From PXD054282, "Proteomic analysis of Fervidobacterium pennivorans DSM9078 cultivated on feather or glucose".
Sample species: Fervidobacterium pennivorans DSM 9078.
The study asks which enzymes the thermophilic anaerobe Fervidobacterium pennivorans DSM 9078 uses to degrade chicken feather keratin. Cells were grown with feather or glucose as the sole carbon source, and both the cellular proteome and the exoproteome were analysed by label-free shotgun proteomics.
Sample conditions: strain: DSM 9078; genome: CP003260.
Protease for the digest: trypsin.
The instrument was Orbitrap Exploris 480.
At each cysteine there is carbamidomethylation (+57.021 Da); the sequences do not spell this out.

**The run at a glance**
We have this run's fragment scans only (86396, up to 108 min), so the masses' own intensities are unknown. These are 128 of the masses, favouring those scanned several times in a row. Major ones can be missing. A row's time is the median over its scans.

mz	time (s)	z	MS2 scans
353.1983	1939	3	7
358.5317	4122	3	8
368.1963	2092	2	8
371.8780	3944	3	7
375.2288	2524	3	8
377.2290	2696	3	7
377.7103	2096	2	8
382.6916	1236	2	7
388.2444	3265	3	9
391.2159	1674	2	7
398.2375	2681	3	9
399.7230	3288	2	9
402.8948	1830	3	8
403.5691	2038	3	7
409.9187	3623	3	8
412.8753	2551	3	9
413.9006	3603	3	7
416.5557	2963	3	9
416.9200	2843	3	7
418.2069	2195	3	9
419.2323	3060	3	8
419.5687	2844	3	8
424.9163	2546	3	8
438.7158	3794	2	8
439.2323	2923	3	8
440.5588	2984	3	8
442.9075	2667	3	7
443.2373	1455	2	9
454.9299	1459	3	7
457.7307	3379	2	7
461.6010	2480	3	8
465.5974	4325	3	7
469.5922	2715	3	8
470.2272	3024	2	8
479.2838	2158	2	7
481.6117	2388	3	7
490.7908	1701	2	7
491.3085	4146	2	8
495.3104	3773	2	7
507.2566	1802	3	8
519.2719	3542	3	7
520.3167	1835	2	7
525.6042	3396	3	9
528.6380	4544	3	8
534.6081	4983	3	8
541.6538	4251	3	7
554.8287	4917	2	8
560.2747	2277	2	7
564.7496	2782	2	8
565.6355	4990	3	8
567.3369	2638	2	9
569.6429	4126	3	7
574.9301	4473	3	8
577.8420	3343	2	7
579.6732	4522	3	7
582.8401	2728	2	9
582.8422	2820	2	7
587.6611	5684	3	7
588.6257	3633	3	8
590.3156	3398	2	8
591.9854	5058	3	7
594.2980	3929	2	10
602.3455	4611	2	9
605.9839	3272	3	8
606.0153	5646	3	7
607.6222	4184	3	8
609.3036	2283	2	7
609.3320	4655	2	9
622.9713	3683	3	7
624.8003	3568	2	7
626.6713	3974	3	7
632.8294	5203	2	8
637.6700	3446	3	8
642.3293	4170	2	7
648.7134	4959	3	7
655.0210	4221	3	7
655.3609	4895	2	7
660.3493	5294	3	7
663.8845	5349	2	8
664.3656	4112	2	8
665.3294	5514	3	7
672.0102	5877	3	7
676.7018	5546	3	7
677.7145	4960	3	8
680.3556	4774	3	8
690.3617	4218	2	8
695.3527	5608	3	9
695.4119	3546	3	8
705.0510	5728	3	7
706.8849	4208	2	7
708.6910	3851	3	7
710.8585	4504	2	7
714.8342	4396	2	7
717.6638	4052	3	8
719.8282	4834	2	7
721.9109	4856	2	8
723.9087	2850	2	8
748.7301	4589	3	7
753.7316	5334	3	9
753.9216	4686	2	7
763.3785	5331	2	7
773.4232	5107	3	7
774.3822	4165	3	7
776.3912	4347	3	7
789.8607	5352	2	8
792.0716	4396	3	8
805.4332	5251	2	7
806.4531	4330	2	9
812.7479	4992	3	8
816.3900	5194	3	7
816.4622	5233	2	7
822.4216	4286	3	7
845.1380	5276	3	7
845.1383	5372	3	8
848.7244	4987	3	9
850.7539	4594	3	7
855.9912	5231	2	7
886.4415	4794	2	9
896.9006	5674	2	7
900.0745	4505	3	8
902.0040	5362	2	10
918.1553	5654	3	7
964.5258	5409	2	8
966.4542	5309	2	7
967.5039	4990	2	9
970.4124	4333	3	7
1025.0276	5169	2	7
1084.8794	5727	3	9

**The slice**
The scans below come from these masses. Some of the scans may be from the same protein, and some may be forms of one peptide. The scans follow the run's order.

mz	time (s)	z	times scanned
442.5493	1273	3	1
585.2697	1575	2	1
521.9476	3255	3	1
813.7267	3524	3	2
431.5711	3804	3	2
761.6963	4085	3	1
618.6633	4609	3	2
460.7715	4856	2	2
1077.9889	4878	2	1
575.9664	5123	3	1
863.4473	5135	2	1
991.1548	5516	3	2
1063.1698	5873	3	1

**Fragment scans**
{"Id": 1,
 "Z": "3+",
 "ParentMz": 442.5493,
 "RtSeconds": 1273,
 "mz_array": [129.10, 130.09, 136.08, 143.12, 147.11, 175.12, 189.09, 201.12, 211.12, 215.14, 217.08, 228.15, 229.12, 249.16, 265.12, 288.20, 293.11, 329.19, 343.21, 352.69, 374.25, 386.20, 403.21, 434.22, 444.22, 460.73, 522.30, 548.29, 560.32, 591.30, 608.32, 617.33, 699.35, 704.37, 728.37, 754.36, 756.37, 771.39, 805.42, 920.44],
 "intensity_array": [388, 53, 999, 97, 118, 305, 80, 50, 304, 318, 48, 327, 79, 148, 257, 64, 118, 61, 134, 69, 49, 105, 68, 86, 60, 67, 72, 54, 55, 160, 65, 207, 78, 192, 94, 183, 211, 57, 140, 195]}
Matches:
1) YEIDTSGGEAKR [99%]
Protein: Dipeptidyl aminopeptidase/acylaminoacyl peptidase (Ferpe_1527, H9UDK2)
Peak identities: y1 = 175.12, y3 = 374.25, y5 = 560.32, y6 = 617.33, y7 = 704.37, y7^2+ = 352.69, y8 = 805.42, y8^2+ = 403.21, y9 = 920.44, y9^2+ = 460.73, b2 = 293.11, a2 = 265.12, int. TS = 189.09, int. ID-CO = 201.12, int. DT = 217.08, int. ID = 229.12, imm(Y) = 136.08

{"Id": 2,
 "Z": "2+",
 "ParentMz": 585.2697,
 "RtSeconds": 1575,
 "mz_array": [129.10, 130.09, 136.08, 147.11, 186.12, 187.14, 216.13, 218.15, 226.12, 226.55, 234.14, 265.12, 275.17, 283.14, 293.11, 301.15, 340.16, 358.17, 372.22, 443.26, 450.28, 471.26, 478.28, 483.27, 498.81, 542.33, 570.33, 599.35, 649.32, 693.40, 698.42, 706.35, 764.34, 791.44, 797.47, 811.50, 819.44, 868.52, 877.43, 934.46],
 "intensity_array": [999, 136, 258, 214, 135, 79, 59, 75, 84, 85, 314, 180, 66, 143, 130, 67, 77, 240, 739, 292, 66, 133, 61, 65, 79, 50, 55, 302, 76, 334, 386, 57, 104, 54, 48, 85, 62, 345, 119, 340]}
Against scan 1, the neutral mass is about 156.10 Da lighter. The peaks in common include scan 1's b2. Shifted by that mass: scan 1's y3 to 218.15 (y2 here), y8 to 649.32 (y7 here), y9 to 764.34 (y8 here).
Matches:
1) YEIDTSGGEAK [95%]
Protein: Dipeptidyl aminopeptidase/acylaminoacyl peptidase (Ferpe_1527, H9UDK2)
Peak identities: y1 = 147.11, y2 = 218.15, y7 = 649.32, y8 = 764.34, y9 = 877.43, b2 = 293.11, y1-H2O = 129.10, y1-NH3 = 130.09, a2 = 265.12, imm(Y) = 136.08

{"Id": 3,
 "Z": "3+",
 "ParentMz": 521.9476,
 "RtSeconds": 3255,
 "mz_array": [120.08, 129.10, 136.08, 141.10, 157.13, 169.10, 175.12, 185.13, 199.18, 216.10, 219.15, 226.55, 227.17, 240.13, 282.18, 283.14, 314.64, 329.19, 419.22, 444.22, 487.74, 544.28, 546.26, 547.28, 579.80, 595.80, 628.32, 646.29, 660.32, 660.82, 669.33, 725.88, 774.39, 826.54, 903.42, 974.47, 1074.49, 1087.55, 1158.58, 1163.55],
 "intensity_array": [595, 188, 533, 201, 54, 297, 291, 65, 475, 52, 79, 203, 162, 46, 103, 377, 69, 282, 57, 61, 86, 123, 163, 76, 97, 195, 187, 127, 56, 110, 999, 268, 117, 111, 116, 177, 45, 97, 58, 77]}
Matches:
1) LLFVSWRDEKDR [99%]
Protein: Dipeptidyl aminopeptidase/acylaminoacyl peptidase (Ferpe_1527, H9UDK2)
Peak identities: y1 = 175.12, y4 = 547.28, y8^2+ = 546.26, y9^2+ = 595.80, y10^2+ = 669.33, y11^2+ = 725.88, b2 = 227.17, y8-NH3 = 1074.49, y10-H2O^2+ = 660.32, y10-NH3^2+ = 660.82, a2 = 199.18, imm(F) = 120.08

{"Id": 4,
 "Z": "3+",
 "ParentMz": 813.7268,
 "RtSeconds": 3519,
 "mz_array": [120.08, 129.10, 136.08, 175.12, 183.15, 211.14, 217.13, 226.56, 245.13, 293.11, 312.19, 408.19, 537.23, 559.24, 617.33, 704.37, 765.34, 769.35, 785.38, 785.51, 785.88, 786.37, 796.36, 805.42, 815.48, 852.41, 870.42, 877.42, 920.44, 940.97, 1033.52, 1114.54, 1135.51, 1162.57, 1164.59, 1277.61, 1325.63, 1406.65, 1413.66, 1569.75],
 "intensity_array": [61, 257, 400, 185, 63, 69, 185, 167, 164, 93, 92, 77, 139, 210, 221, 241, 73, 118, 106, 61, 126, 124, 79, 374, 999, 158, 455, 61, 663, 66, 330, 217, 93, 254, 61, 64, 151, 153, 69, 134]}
Compared with scan 1, the neutral mass is about 1113.53 Da heavier. Recurring here: that scan's y1, y6, y7, y8 and y9. Shifted by that mass: scan 1's b2 to 1406.65 (b12 here).
Matches:
1) KEDGEPLTPFYEIDTSGGEAKR [90%]
Protein: Dipeptidyl aminopeptidase/acylaminoacyl peptidase (Ferpe_1527, H9UDK2)
Peak identities: y1 = 175.12, y6 = 617.33, y7 = 704.37, y8 = 805.42, y9 = 920.44, y10 = 1033.52, y11 = 1162.57, y12 = 1325.63, y14 = 1569.75, y14^2+ = 785.38, y17^2+ = 940.97, b5 = 559.24, b8 = 870.42, b10 = 1114.54, b11 = 1277.61, b12 = 1406.65, b8-H2O = 852.41, int. PL-CO = 183.15, int. PL = 211.14, int. PF-CO = 217.13, int. PF = 245.13, int. YE = 293.11, int. PLT = 312.19, int. PFY = 408.19, int. PFYE = 537.23, int. PFYEID = 765.34, imm(F) = 120.08, imm(Y) = 136.08, y14^2+ isotope = 785.88

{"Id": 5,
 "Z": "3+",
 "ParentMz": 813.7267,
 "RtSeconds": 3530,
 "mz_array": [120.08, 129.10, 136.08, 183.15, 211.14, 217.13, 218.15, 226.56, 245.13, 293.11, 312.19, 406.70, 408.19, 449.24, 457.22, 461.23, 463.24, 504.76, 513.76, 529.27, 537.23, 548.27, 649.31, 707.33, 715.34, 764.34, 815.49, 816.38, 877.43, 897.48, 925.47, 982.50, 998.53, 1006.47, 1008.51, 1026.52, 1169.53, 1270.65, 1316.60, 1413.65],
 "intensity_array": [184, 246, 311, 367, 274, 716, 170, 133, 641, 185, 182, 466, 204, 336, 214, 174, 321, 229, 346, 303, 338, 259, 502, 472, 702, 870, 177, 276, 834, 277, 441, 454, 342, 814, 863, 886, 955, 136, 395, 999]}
Against scan 2, this peptide measures about 1269.63 Da heavier. Shared peaks include scan 2's y2, y7, y8 and y9.
Matches:
1) RKEDGEPLTPFYEIDTSGGEAK [99%]
Protein: Dipeptidyl aminopeptidase/acylaminoacyl peptidase (Ferpe_1527, H9UDK2)
Peak identities: y2 = 218.15, y5 = 461.23, y6 = 548.27, y7 = 649.31, y8 = 764.34, y9 = 877.43, y10 = 1006.47, y11 = 1169.53, y12 = 1316.60, y13 = 1413.65, y13^2+ = 707.33, b4 = 529.27, b6 = 715.34, b7^2+ = 406.70, b8 = 925.47, b8^2+ = 463.24, b9 = 1026.52, b9^2+ = 513.76, b11 = 1270.65, y1-H2O = 129.10, b9-H2O = 1008.51, b9-H2O^2+ = 504.76, a8 = 897.48, a9 = 998.53, int. PL-CO = 183.15, int. PL = 211.14, int. PF-CO = 217.13, int. PF = 245.13, int. YE = 293.11, int. PLT = 312.19, int. PFY = 408.19, int. PFYE = 537.23, imm(F) = 120.08, imm(Y) = 136.08

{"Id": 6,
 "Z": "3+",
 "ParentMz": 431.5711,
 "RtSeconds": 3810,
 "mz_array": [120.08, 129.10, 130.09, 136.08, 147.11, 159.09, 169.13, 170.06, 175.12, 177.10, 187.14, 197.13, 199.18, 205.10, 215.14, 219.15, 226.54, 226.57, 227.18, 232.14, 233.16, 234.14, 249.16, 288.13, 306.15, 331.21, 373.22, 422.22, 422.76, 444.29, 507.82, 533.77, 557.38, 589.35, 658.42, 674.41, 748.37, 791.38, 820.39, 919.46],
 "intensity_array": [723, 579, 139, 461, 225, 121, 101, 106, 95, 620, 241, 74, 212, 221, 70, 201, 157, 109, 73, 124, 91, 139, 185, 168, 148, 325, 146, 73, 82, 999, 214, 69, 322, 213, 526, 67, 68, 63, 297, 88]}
Matches:
1) LLFVSWRDEK [90%]
Protein: Dipeptidyl aminopeptidase/acylaminoacyl peptidase (Ferpe_1527, H9UDK2)
Peak identities: y1 = 147.11, y6 = 820.39, y7 = 919.46, y8^2+ = 533.77, b2 = 227.18, y1-H2O = 129.10, y1-NH3 = 130.09, a2 = 199.18, imm(F) = 120.08, imm(W) = 159.09

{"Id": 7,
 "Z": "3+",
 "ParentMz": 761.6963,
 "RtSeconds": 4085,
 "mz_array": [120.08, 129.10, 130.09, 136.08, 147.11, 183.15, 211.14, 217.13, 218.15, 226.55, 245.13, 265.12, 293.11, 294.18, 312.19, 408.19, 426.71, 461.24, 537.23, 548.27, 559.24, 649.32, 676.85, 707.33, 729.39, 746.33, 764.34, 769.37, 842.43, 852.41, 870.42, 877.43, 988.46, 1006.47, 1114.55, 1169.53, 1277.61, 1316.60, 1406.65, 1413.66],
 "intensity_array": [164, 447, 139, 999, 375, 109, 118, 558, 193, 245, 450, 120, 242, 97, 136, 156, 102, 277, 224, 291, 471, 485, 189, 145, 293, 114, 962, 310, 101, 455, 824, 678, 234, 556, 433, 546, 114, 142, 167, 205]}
Relative to scan 5, the neutral mass is about 156.09 Da lighter. Recurring here: scan 5's y7, y8, y9, y10, y11, y12, y13 and y13^2+. Shifted by that mass: scan 5's b6 to 559.24 (b5 here), b8 to 769.37 (b7 here), b9 to 870.42 (b8 here), b11 to 1114.55 (b10 here).
Matches:
1) KEDGEPLTPFYEIDTSGGEAK [99%]
Protein: Dipeptidyl aminopeptidase/acylaminoacyl peptidase (Ferpe_1527, H9UDK2)
Peak identities: y1 = 147.11, y2 = 218.15, y5 = 461.24, y6 = 548.27, y7 = 649.32, y8 = 764.34, y9 = 877.43, y10 = 1006.47, y11 = 1169.53, y12 = 1316.60, y13 = 1413.66, y13^2+ = 707.33, b5 = 559.24, b7 = 769.37, b8 = 870.42, b10 = 1114.55, b11 = 1277.61, b12 = 1406.65, y1-H2O = 129.10, y1-NH3 = 130.09, y8-H2O = 746.33, y10-H2O = 988.46, b8-H2O = 852.41, b8-H2O^2+ = 426.71, a8 = 842.43, int. PL-CO = 183.15, int. PL = 211.14, int. PF-CO = 217.13, int. PF = 245.13, int. YE-CO = 265.12, int. YE = 293.11, int. PLT-H2O = 294.18, int. PLT = 312.19, int. PFY = 408.19, int. PFYE = 537.23, imm(F) = 120.08, imm(Y) = 136.08

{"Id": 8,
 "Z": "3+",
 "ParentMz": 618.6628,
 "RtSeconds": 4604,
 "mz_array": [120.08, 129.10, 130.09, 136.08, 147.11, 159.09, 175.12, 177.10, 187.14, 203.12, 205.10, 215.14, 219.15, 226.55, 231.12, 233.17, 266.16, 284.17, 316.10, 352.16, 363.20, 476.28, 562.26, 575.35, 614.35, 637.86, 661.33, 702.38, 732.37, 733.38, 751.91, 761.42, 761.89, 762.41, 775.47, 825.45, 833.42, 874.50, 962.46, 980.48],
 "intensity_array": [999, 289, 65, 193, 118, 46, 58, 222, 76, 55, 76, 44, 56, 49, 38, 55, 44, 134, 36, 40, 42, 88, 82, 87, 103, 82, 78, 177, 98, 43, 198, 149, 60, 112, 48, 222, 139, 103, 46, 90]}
Matches:
1) KIADSVFLFTAVYDHK [99%]
Protein: Dipeptidyl aminopeptidase/acylaminoacyl peptidase (Ferpe_1527, H9UDK2)
Peak identities: y1 = 147.11, y2 = 284.17, y4 = 562.26, y5 = 661.33, y6 = 732.37, y7 = 833.42, y8 = 980.48, b6 = 614.35, b7 = 761.42, b8 = 874.50, y1-H2O = 129.10, y1-NH3 = 130.09, y2-H2O = 266.16, y8-H2O = 962.46, b12-H2O^2+ = 637.86, imm(F) = 120.08, imm(Y) = 136.08

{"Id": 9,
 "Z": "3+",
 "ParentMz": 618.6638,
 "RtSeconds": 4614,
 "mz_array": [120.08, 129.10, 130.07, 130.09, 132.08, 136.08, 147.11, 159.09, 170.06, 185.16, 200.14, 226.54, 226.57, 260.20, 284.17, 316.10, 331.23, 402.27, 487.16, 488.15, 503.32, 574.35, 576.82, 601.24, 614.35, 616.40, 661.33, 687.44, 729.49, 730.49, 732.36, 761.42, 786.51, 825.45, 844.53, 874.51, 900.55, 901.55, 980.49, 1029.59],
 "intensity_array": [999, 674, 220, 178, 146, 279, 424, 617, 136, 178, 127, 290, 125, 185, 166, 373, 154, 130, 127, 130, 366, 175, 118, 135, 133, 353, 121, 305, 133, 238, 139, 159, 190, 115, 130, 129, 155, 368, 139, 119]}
Same precursor as scan 8 and at about the same time. The peaks in common include that scan's b6, b7, b8, y1, y2, y5, y6 and y8.
Matches:
1) KIADSVFLFTAVYDHK [90%]
Protein: Dipeptidyl aminopeptidase/acylaminoacyl peptidase (Ferpe_1527, H9UDK2)
Peak identities: y1 = 147.11, y2 = 284.17, y5 = 661.33, y6 = 732.36, y8 = 980.49, b6 = 614.35, b7 = 761.42, b8 = 874.51, y1-H2O = 129.10, y1-NH3 = 130.09, imm(F) = 120.08, imm(Y) = 136.08
Another precursor seems to contribute: WSYFNENEVLDIAKK/3 at m/z 619.31, with y5 = 574.35, y6 = 687.44, y7 = 786.51, y9 = 1029.59

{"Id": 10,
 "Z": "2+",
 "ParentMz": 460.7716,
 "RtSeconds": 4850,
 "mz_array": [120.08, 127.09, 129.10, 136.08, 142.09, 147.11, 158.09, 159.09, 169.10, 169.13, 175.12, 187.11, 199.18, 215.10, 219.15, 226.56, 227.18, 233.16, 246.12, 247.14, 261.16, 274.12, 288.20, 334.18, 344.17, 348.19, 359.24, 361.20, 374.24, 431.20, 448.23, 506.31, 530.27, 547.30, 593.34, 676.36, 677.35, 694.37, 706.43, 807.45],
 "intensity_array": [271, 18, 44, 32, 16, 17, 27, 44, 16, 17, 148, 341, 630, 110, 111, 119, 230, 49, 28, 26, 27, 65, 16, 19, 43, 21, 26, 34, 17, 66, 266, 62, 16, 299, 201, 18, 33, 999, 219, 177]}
Compared with scan 6, the neutral mass is about 372.16 Da lighter. The peaks in common include that scan's b2. Shifted by that mass: that scan's y6 to 448.23 (y3 here), y7 to 547.30 (y4 here).
Matches:
1) LLFVSWR [99%]
Protein: Dipeptidyl aminopeptidase/acylaminoacyl peptidase (Ferpe_1527, H9UDK2)
Peak identities: y1 = 175.12, y2 = 361.20, y3 = 448.23, y4 = 547.30, y5 = 694.37, y6 = 807.45, b2 = 227.18, b3 = 374.24, y1-NH3 = 158.09, y2-NH3 = 344.17, y3-NH3 = 431.20, y4-NH3 = 530.27, y5-H2O = 676.36, a2 = 199.18, int. VS-H2O = 169.10, int. VS = 187.11, int. FV-CO = 219.15, int. LF-CO = 233.16, int. SW-CO = 246.12, int. FV = 247.14, int. LF = 261.16, int. SW = 274.12, int. FVS = 334.18, imm(F) = 120.08, imm(W) = 159.09
Another precursor seems to contribute: DVLSFIAR/2 at m/z 460.76, with b2 = 215.10, y3 = 359.24, y4 = 506.31, y5 = 593.34, y6 = 706.43

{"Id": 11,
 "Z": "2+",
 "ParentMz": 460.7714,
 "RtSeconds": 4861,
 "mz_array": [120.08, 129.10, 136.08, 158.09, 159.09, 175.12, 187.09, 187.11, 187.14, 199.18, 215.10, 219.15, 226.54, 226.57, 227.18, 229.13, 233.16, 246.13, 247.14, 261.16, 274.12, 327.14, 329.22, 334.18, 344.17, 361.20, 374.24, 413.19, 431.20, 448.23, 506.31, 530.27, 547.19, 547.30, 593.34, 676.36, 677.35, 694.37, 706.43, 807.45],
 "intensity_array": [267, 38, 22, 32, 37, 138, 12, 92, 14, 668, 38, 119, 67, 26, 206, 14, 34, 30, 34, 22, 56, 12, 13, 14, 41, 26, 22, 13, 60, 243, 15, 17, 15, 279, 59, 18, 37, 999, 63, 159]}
Same precursor as scan 10 and at about the same time. Shared peaks include that scan's b2, b3, y1, y2, y3, y4, y5 and y6.
Matches:
1) LLFVSWR [99%]
Protein: Dipeptidyl aminopeptidase/acylaminoacyl peptidase (Ferpe_1527, H9UDK2)
Peak identities: y1 = 175.12, y2 = 361.20, y3 = 448.23, y4 = 547.30, y5 = 694.37, y6 = 807.45, b2 = 227.18, b3 = 374.24, y1-NH3 = 158.09, y2-NH3 = 344.17, y3-NH3 = 431.20, y4-NH3 = 530.27, y5-H2O = 676.36, a2 = 199.18, int. VS = 187.11, int. FV-CO = 219.15, int. LF-CO = 233.16, int. SW-CO = 246.13, int. FV = 247.14, int. LF = 261.16, int. SW = 274.12, int. FVS = 334.18, imm(F) = 120.08, imm(W) = 159.09

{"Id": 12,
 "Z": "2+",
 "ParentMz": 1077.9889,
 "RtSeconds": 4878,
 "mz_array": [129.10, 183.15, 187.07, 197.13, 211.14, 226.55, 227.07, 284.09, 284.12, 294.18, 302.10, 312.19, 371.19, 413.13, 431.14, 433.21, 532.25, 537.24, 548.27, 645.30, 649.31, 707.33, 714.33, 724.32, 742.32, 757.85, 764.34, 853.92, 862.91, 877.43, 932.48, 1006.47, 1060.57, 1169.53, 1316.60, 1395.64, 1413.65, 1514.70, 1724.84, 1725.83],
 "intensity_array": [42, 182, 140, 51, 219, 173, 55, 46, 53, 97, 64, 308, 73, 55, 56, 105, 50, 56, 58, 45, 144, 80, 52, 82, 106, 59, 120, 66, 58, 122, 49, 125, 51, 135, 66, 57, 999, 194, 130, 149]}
Relative to scan 7, this peptide measures about 128.10 Da lighter. The peaks in common include that scan's y7, y8, y9, y10, y11, y12, y13 and y13^2+. Shifted by that mass: scan 7's b5 to 431.14 (b4 here), b8 to 742.32 (b7 here).
Matches:
1) EDGEPLTPFYEIDTSGGEAK [99%]
Protein: Dipeptidyl aminopeptidase/acylaminoacyl peptidase (Ferpe_1527, H9UDK2)
Peak identities: y6 = 548.27, y7 = 649.31, y8 = 764.34, y9 = 877.43, y10 = 1006.47, y11 = 1169.53, y12 = 1316.60, y13 = 1413.65, y13^2+ = 707.33, y14 = 1514.70, y14^2+ = 757.85, y16 = 1724.84, y16^2+ = 862.91, b3 = 302.10, b4 = 431.14, b7 = 742.32, y1-H2O = 129.10, y13-H2O = 1395.64, y16-H2O^2+ = 853.92, b2-H2O = 227.07, b3-H2O = 284.09, b4-H2O = 413.13, b7-H2O = 724.32, a7 = 714.33, int. PL-CO = 183.15, int. GE = 187.07, int. PL = 211.14, int. GEP = 284.12, int. PLT-H2O = 294.18, int. PLT = 312.19, int. PFYE = 537.24

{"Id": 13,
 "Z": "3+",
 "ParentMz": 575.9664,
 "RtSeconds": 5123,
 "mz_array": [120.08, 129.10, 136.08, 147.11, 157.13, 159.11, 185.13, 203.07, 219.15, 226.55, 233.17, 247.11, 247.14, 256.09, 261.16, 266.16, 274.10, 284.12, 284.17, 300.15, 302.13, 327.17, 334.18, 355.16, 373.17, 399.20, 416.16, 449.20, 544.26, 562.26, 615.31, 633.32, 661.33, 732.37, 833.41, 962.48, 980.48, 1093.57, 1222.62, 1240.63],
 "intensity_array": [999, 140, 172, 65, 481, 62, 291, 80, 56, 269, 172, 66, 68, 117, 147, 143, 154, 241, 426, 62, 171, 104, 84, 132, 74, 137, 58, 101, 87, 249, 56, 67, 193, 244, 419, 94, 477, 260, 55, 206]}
Compared with scan 8, this peptide measures about 128.09 Da lighter. Shared peaks include scan 8's y1, y2, y4, y5, y6, y7 and y8. Shifted by that mass: that scan's b7 to 633.32 (b6 here).
Matches:
1) IADSVFLFTAVYDHK [99%]
Protein: Dipeptidyl aminopeptidase/acylaminoacyl peptidase (Ferpe_1527, H9UDK2)
Peak identities: y1 = 147.11, y2 = 284.17, y3 = 399.20, y4 = 562.26, y5 = 661.33, y6 = 732.37, y7 = 833.41, y8 = 980.48, y9 = 1093.57, y10 = 1240.63, b2 = 185.13, b3 = 300.15, b6 = 633.32, y1-H2O = 129.10, y2-H2O = 266.16, y8-H2O = 962.48, y10-H2O = 1222.62, b6-H2O = 615.31, a2 = 157.13, int. DS = 203.07, int. VF-CO = 219.15, int. FL-CO = 233.17, int. VF = 247.14, int. ADS-H2O = 256.09, int. FL = 261.16, int. ADS = 274.10, int. DSV-H2O = 284.12, int. DSV = 302.13, int. SVF = 334.18, int. ADSV = 373.17, int. YDH = 416.16, int. DSVF = 449.20, imm(F) = 120.08, imm(Y) = 136.08

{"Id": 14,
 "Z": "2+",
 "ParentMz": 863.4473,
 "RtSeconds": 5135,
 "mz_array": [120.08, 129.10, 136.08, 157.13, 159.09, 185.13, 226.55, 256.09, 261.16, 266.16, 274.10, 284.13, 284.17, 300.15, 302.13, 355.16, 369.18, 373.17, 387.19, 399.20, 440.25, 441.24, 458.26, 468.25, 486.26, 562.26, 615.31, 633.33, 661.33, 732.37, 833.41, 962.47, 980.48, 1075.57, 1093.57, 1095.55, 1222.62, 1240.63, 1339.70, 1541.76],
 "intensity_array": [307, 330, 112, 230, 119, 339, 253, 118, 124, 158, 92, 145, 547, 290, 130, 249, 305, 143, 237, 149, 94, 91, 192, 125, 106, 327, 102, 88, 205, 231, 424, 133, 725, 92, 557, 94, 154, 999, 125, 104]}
The same neutral mass as scan 13, at another charge and at about the same time. Shared peaks include that scan's y3, y4, y5, y6, y7, y8, y9 and y10.
Matches:
1) IADSVFLFTAVYDHK [99%]
Protein: Dipeptidyl aminopeptidase/acylaminoacyl peptidase (Ferpe_1527, H9UDK2)
Peak identities: y2 = 284.17, y3 = 399.20, y4 = 562.26, y5 = 661.33, y6 = 732.37, y7 = 833.41, y8 = 980.48, y9 = 1093.57, y10 = 1240.63, y11 = 1339.70, y13 = 1541.76, b2 = 185.13, b3 = 300.15, b4 = 387.19, b5 = 486.26, b6 = 633.33, y1-H2O = 129.10, y2-H2O = 266.16, y8-H2O = 962.47, y10-H2O = 1222.62, b4-H2O = 369.18, b5-H2O = 468.25, b6-H2O = 615.31, a2 = 157.13, a5 = 458.26, int. ADS-H2O = 256.09, int. FL = 261.16, int. ADS = 274.10, int. DSV-H2O = 284.13, int. DSV = 302.13, int. ADSV = 373.17, imm(F) = 120.08, imm(Y) = 136.08

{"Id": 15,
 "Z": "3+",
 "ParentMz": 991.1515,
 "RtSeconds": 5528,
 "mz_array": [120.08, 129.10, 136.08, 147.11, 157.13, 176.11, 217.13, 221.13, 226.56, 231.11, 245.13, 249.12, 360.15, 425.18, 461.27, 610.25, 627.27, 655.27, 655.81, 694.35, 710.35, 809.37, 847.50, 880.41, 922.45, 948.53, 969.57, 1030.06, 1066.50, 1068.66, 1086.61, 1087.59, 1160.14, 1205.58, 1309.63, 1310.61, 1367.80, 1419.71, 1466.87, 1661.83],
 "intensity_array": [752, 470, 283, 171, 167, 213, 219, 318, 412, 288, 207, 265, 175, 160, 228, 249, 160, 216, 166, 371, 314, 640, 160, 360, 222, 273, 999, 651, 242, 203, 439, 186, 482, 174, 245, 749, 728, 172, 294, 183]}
Matches:
1) ALKDEKDYEVLDEIPFWAN[+0.9840]GAGFTNK [90%]
Protein: Dipeptidyl aminopeptidase/acylaminoacyl peptidase (Ferpe_1527, H9UDK2)
Peak identities: y1 = 147.11, y7 = 694.35, y8 = 809.37, y9 = 880.41, y10 = 1066.50, y12 = 1310.61, y12^2+ = 655.81, b12 = 1419.71, b12^2+ = 710.35, b14 = 1661.83, y1-H2O = 129.10, a2 = 157.13, imm(F) = 120.08, imm(Y) = 136.08

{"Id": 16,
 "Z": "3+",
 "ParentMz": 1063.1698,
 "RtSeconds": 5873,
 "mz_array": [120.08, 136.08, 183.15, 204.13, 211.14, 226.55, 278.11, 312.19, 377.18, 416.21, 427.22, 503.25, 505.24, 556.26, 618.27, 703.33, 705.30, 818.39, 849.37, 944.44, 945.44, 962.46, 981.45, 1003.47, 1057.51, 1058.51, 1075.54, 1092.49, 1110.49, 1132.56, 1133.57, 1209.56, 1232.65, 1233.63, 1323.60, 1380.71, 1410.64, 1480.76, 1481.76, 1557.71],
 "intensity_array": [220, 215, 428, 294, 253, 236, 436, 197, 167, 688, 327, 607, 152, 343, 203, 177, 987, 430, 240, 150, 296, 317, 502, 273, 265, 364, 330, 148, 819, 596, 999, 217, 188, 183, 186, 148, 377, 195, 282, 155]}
Matches:
1) YNVQTQDIIPITDEFSNVEYISDSPDGK [99%]
Protein: Dipeptidyl aminopeptidase/acylaminoacyl peptidase (Ferpe_1527, H9UDK2)
Peak identities: y2 = 204.13, y4 = 416.21, y5 = 503.25, y6 = 618.27, y7 = 705.30, y8 = 818.39, y9 = 981.45, y10 = 1110.49, y11 = 1209.56, y12 = 1323.60, y13 = 1410.64, y14 = 1557.71, b2 = 278.11, b3 = 377.18, b4 = 505.24, b7 = 849.37, b8 = 962.46, b9 = 1075.54, b8-H2O = 944.44, b8-NH3 = 945.44, b9-NH3 = 1058.51, int. IP-CO = 183.15, int. IP = 211.14, int. PIT = 312.19, int. PITD = 427.22, int. PITDE = 556.26, int. PITDEF = 703.33, imm(F) = 120.08, imm(Y) = 136.08

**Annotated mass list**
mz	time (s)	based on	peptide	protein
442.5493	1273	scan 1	YEIDTSGGEAKR	Dipeptidyl aminopeptidase/acylaminoacyl peptidase (H9UDK2)
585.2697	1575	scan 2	YEIDTSGGEAK	Dipeptidyl aminopeptidase/acylaminoacyl peptidase (H9UDK2)
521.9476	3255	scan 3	LLFVSWRDEKDR	Dipeptidyl aminopeptidase/acylaminoacyl peptidase (H9UDK2)
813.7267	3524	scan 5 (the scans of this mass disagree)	RKEDGEPLTPFYEIDTSGGEAK	Dipeptidyl aminopeptidase/acylaminoacyl peptidase (H9UDK2)
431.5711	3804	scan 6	LLFVSWRDEK	Dipeptidyl aminopeptidase/acylaminoacyl peptidase (H9UDK2)
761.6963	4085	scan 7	KEDGEPLTPFYEIDTSGGEAK	Dipeptidyl aminopeptidase/acylaminoacyl peptidase (H9UDK2)
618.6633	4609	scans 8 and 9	KIADSVFLFTAVYDHK	Dipeptidyl aminopeptidase/acylaminoacyl peptidase (H9UDK2)
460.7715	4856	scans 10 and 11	LLFVSWR	Dipeptidyl aminopeptidase/acylaminoacyl peptidase (H9UDK2)
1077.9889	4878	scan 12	EDGEPLTPFYEIDTSGGEAK	Dipeptidyl aminopeptidase/acylaminoacyl peptidase (H9UDK2)
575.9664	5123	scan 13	IADSVFLFTAVYDHK	Dipeptidyl aminopeptidase/acylaminoacyl peptidase (H9UDK2)
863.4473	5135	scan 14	IADSVFLFTAVYDHK	Dipeptidyl aminopeptidase/acylaminoacyl peptidase (H9UDK2)
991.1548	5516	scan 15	ALKDEKDYEVLDEIPFWAN[+0.9840]GAGFTNK	Dipeptidyl aminopeptidase/acylaminoacyl peptidase (H9UDK2)
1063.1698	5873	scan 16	YNVQTQDIIPITDEFSNVEYISDSPDGK	Dipeptidyl aminopeptidase/acylaminoacyl peptidase (H9UDK2)

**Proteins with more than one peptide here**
- Scans 1, 2, 3, 4, 5, 6, 7, 8, 9, 10, 11, 12, 13, 14, 15 and 16: 13 peptides of Dipeptidyl aminopeptidase/acylaminoacyl peptidase (Ferpe_1527, H9UDK2). These scans cover residues 75-86, 88-110, 123-138, 156-181 and 189-216 of its 668 residues.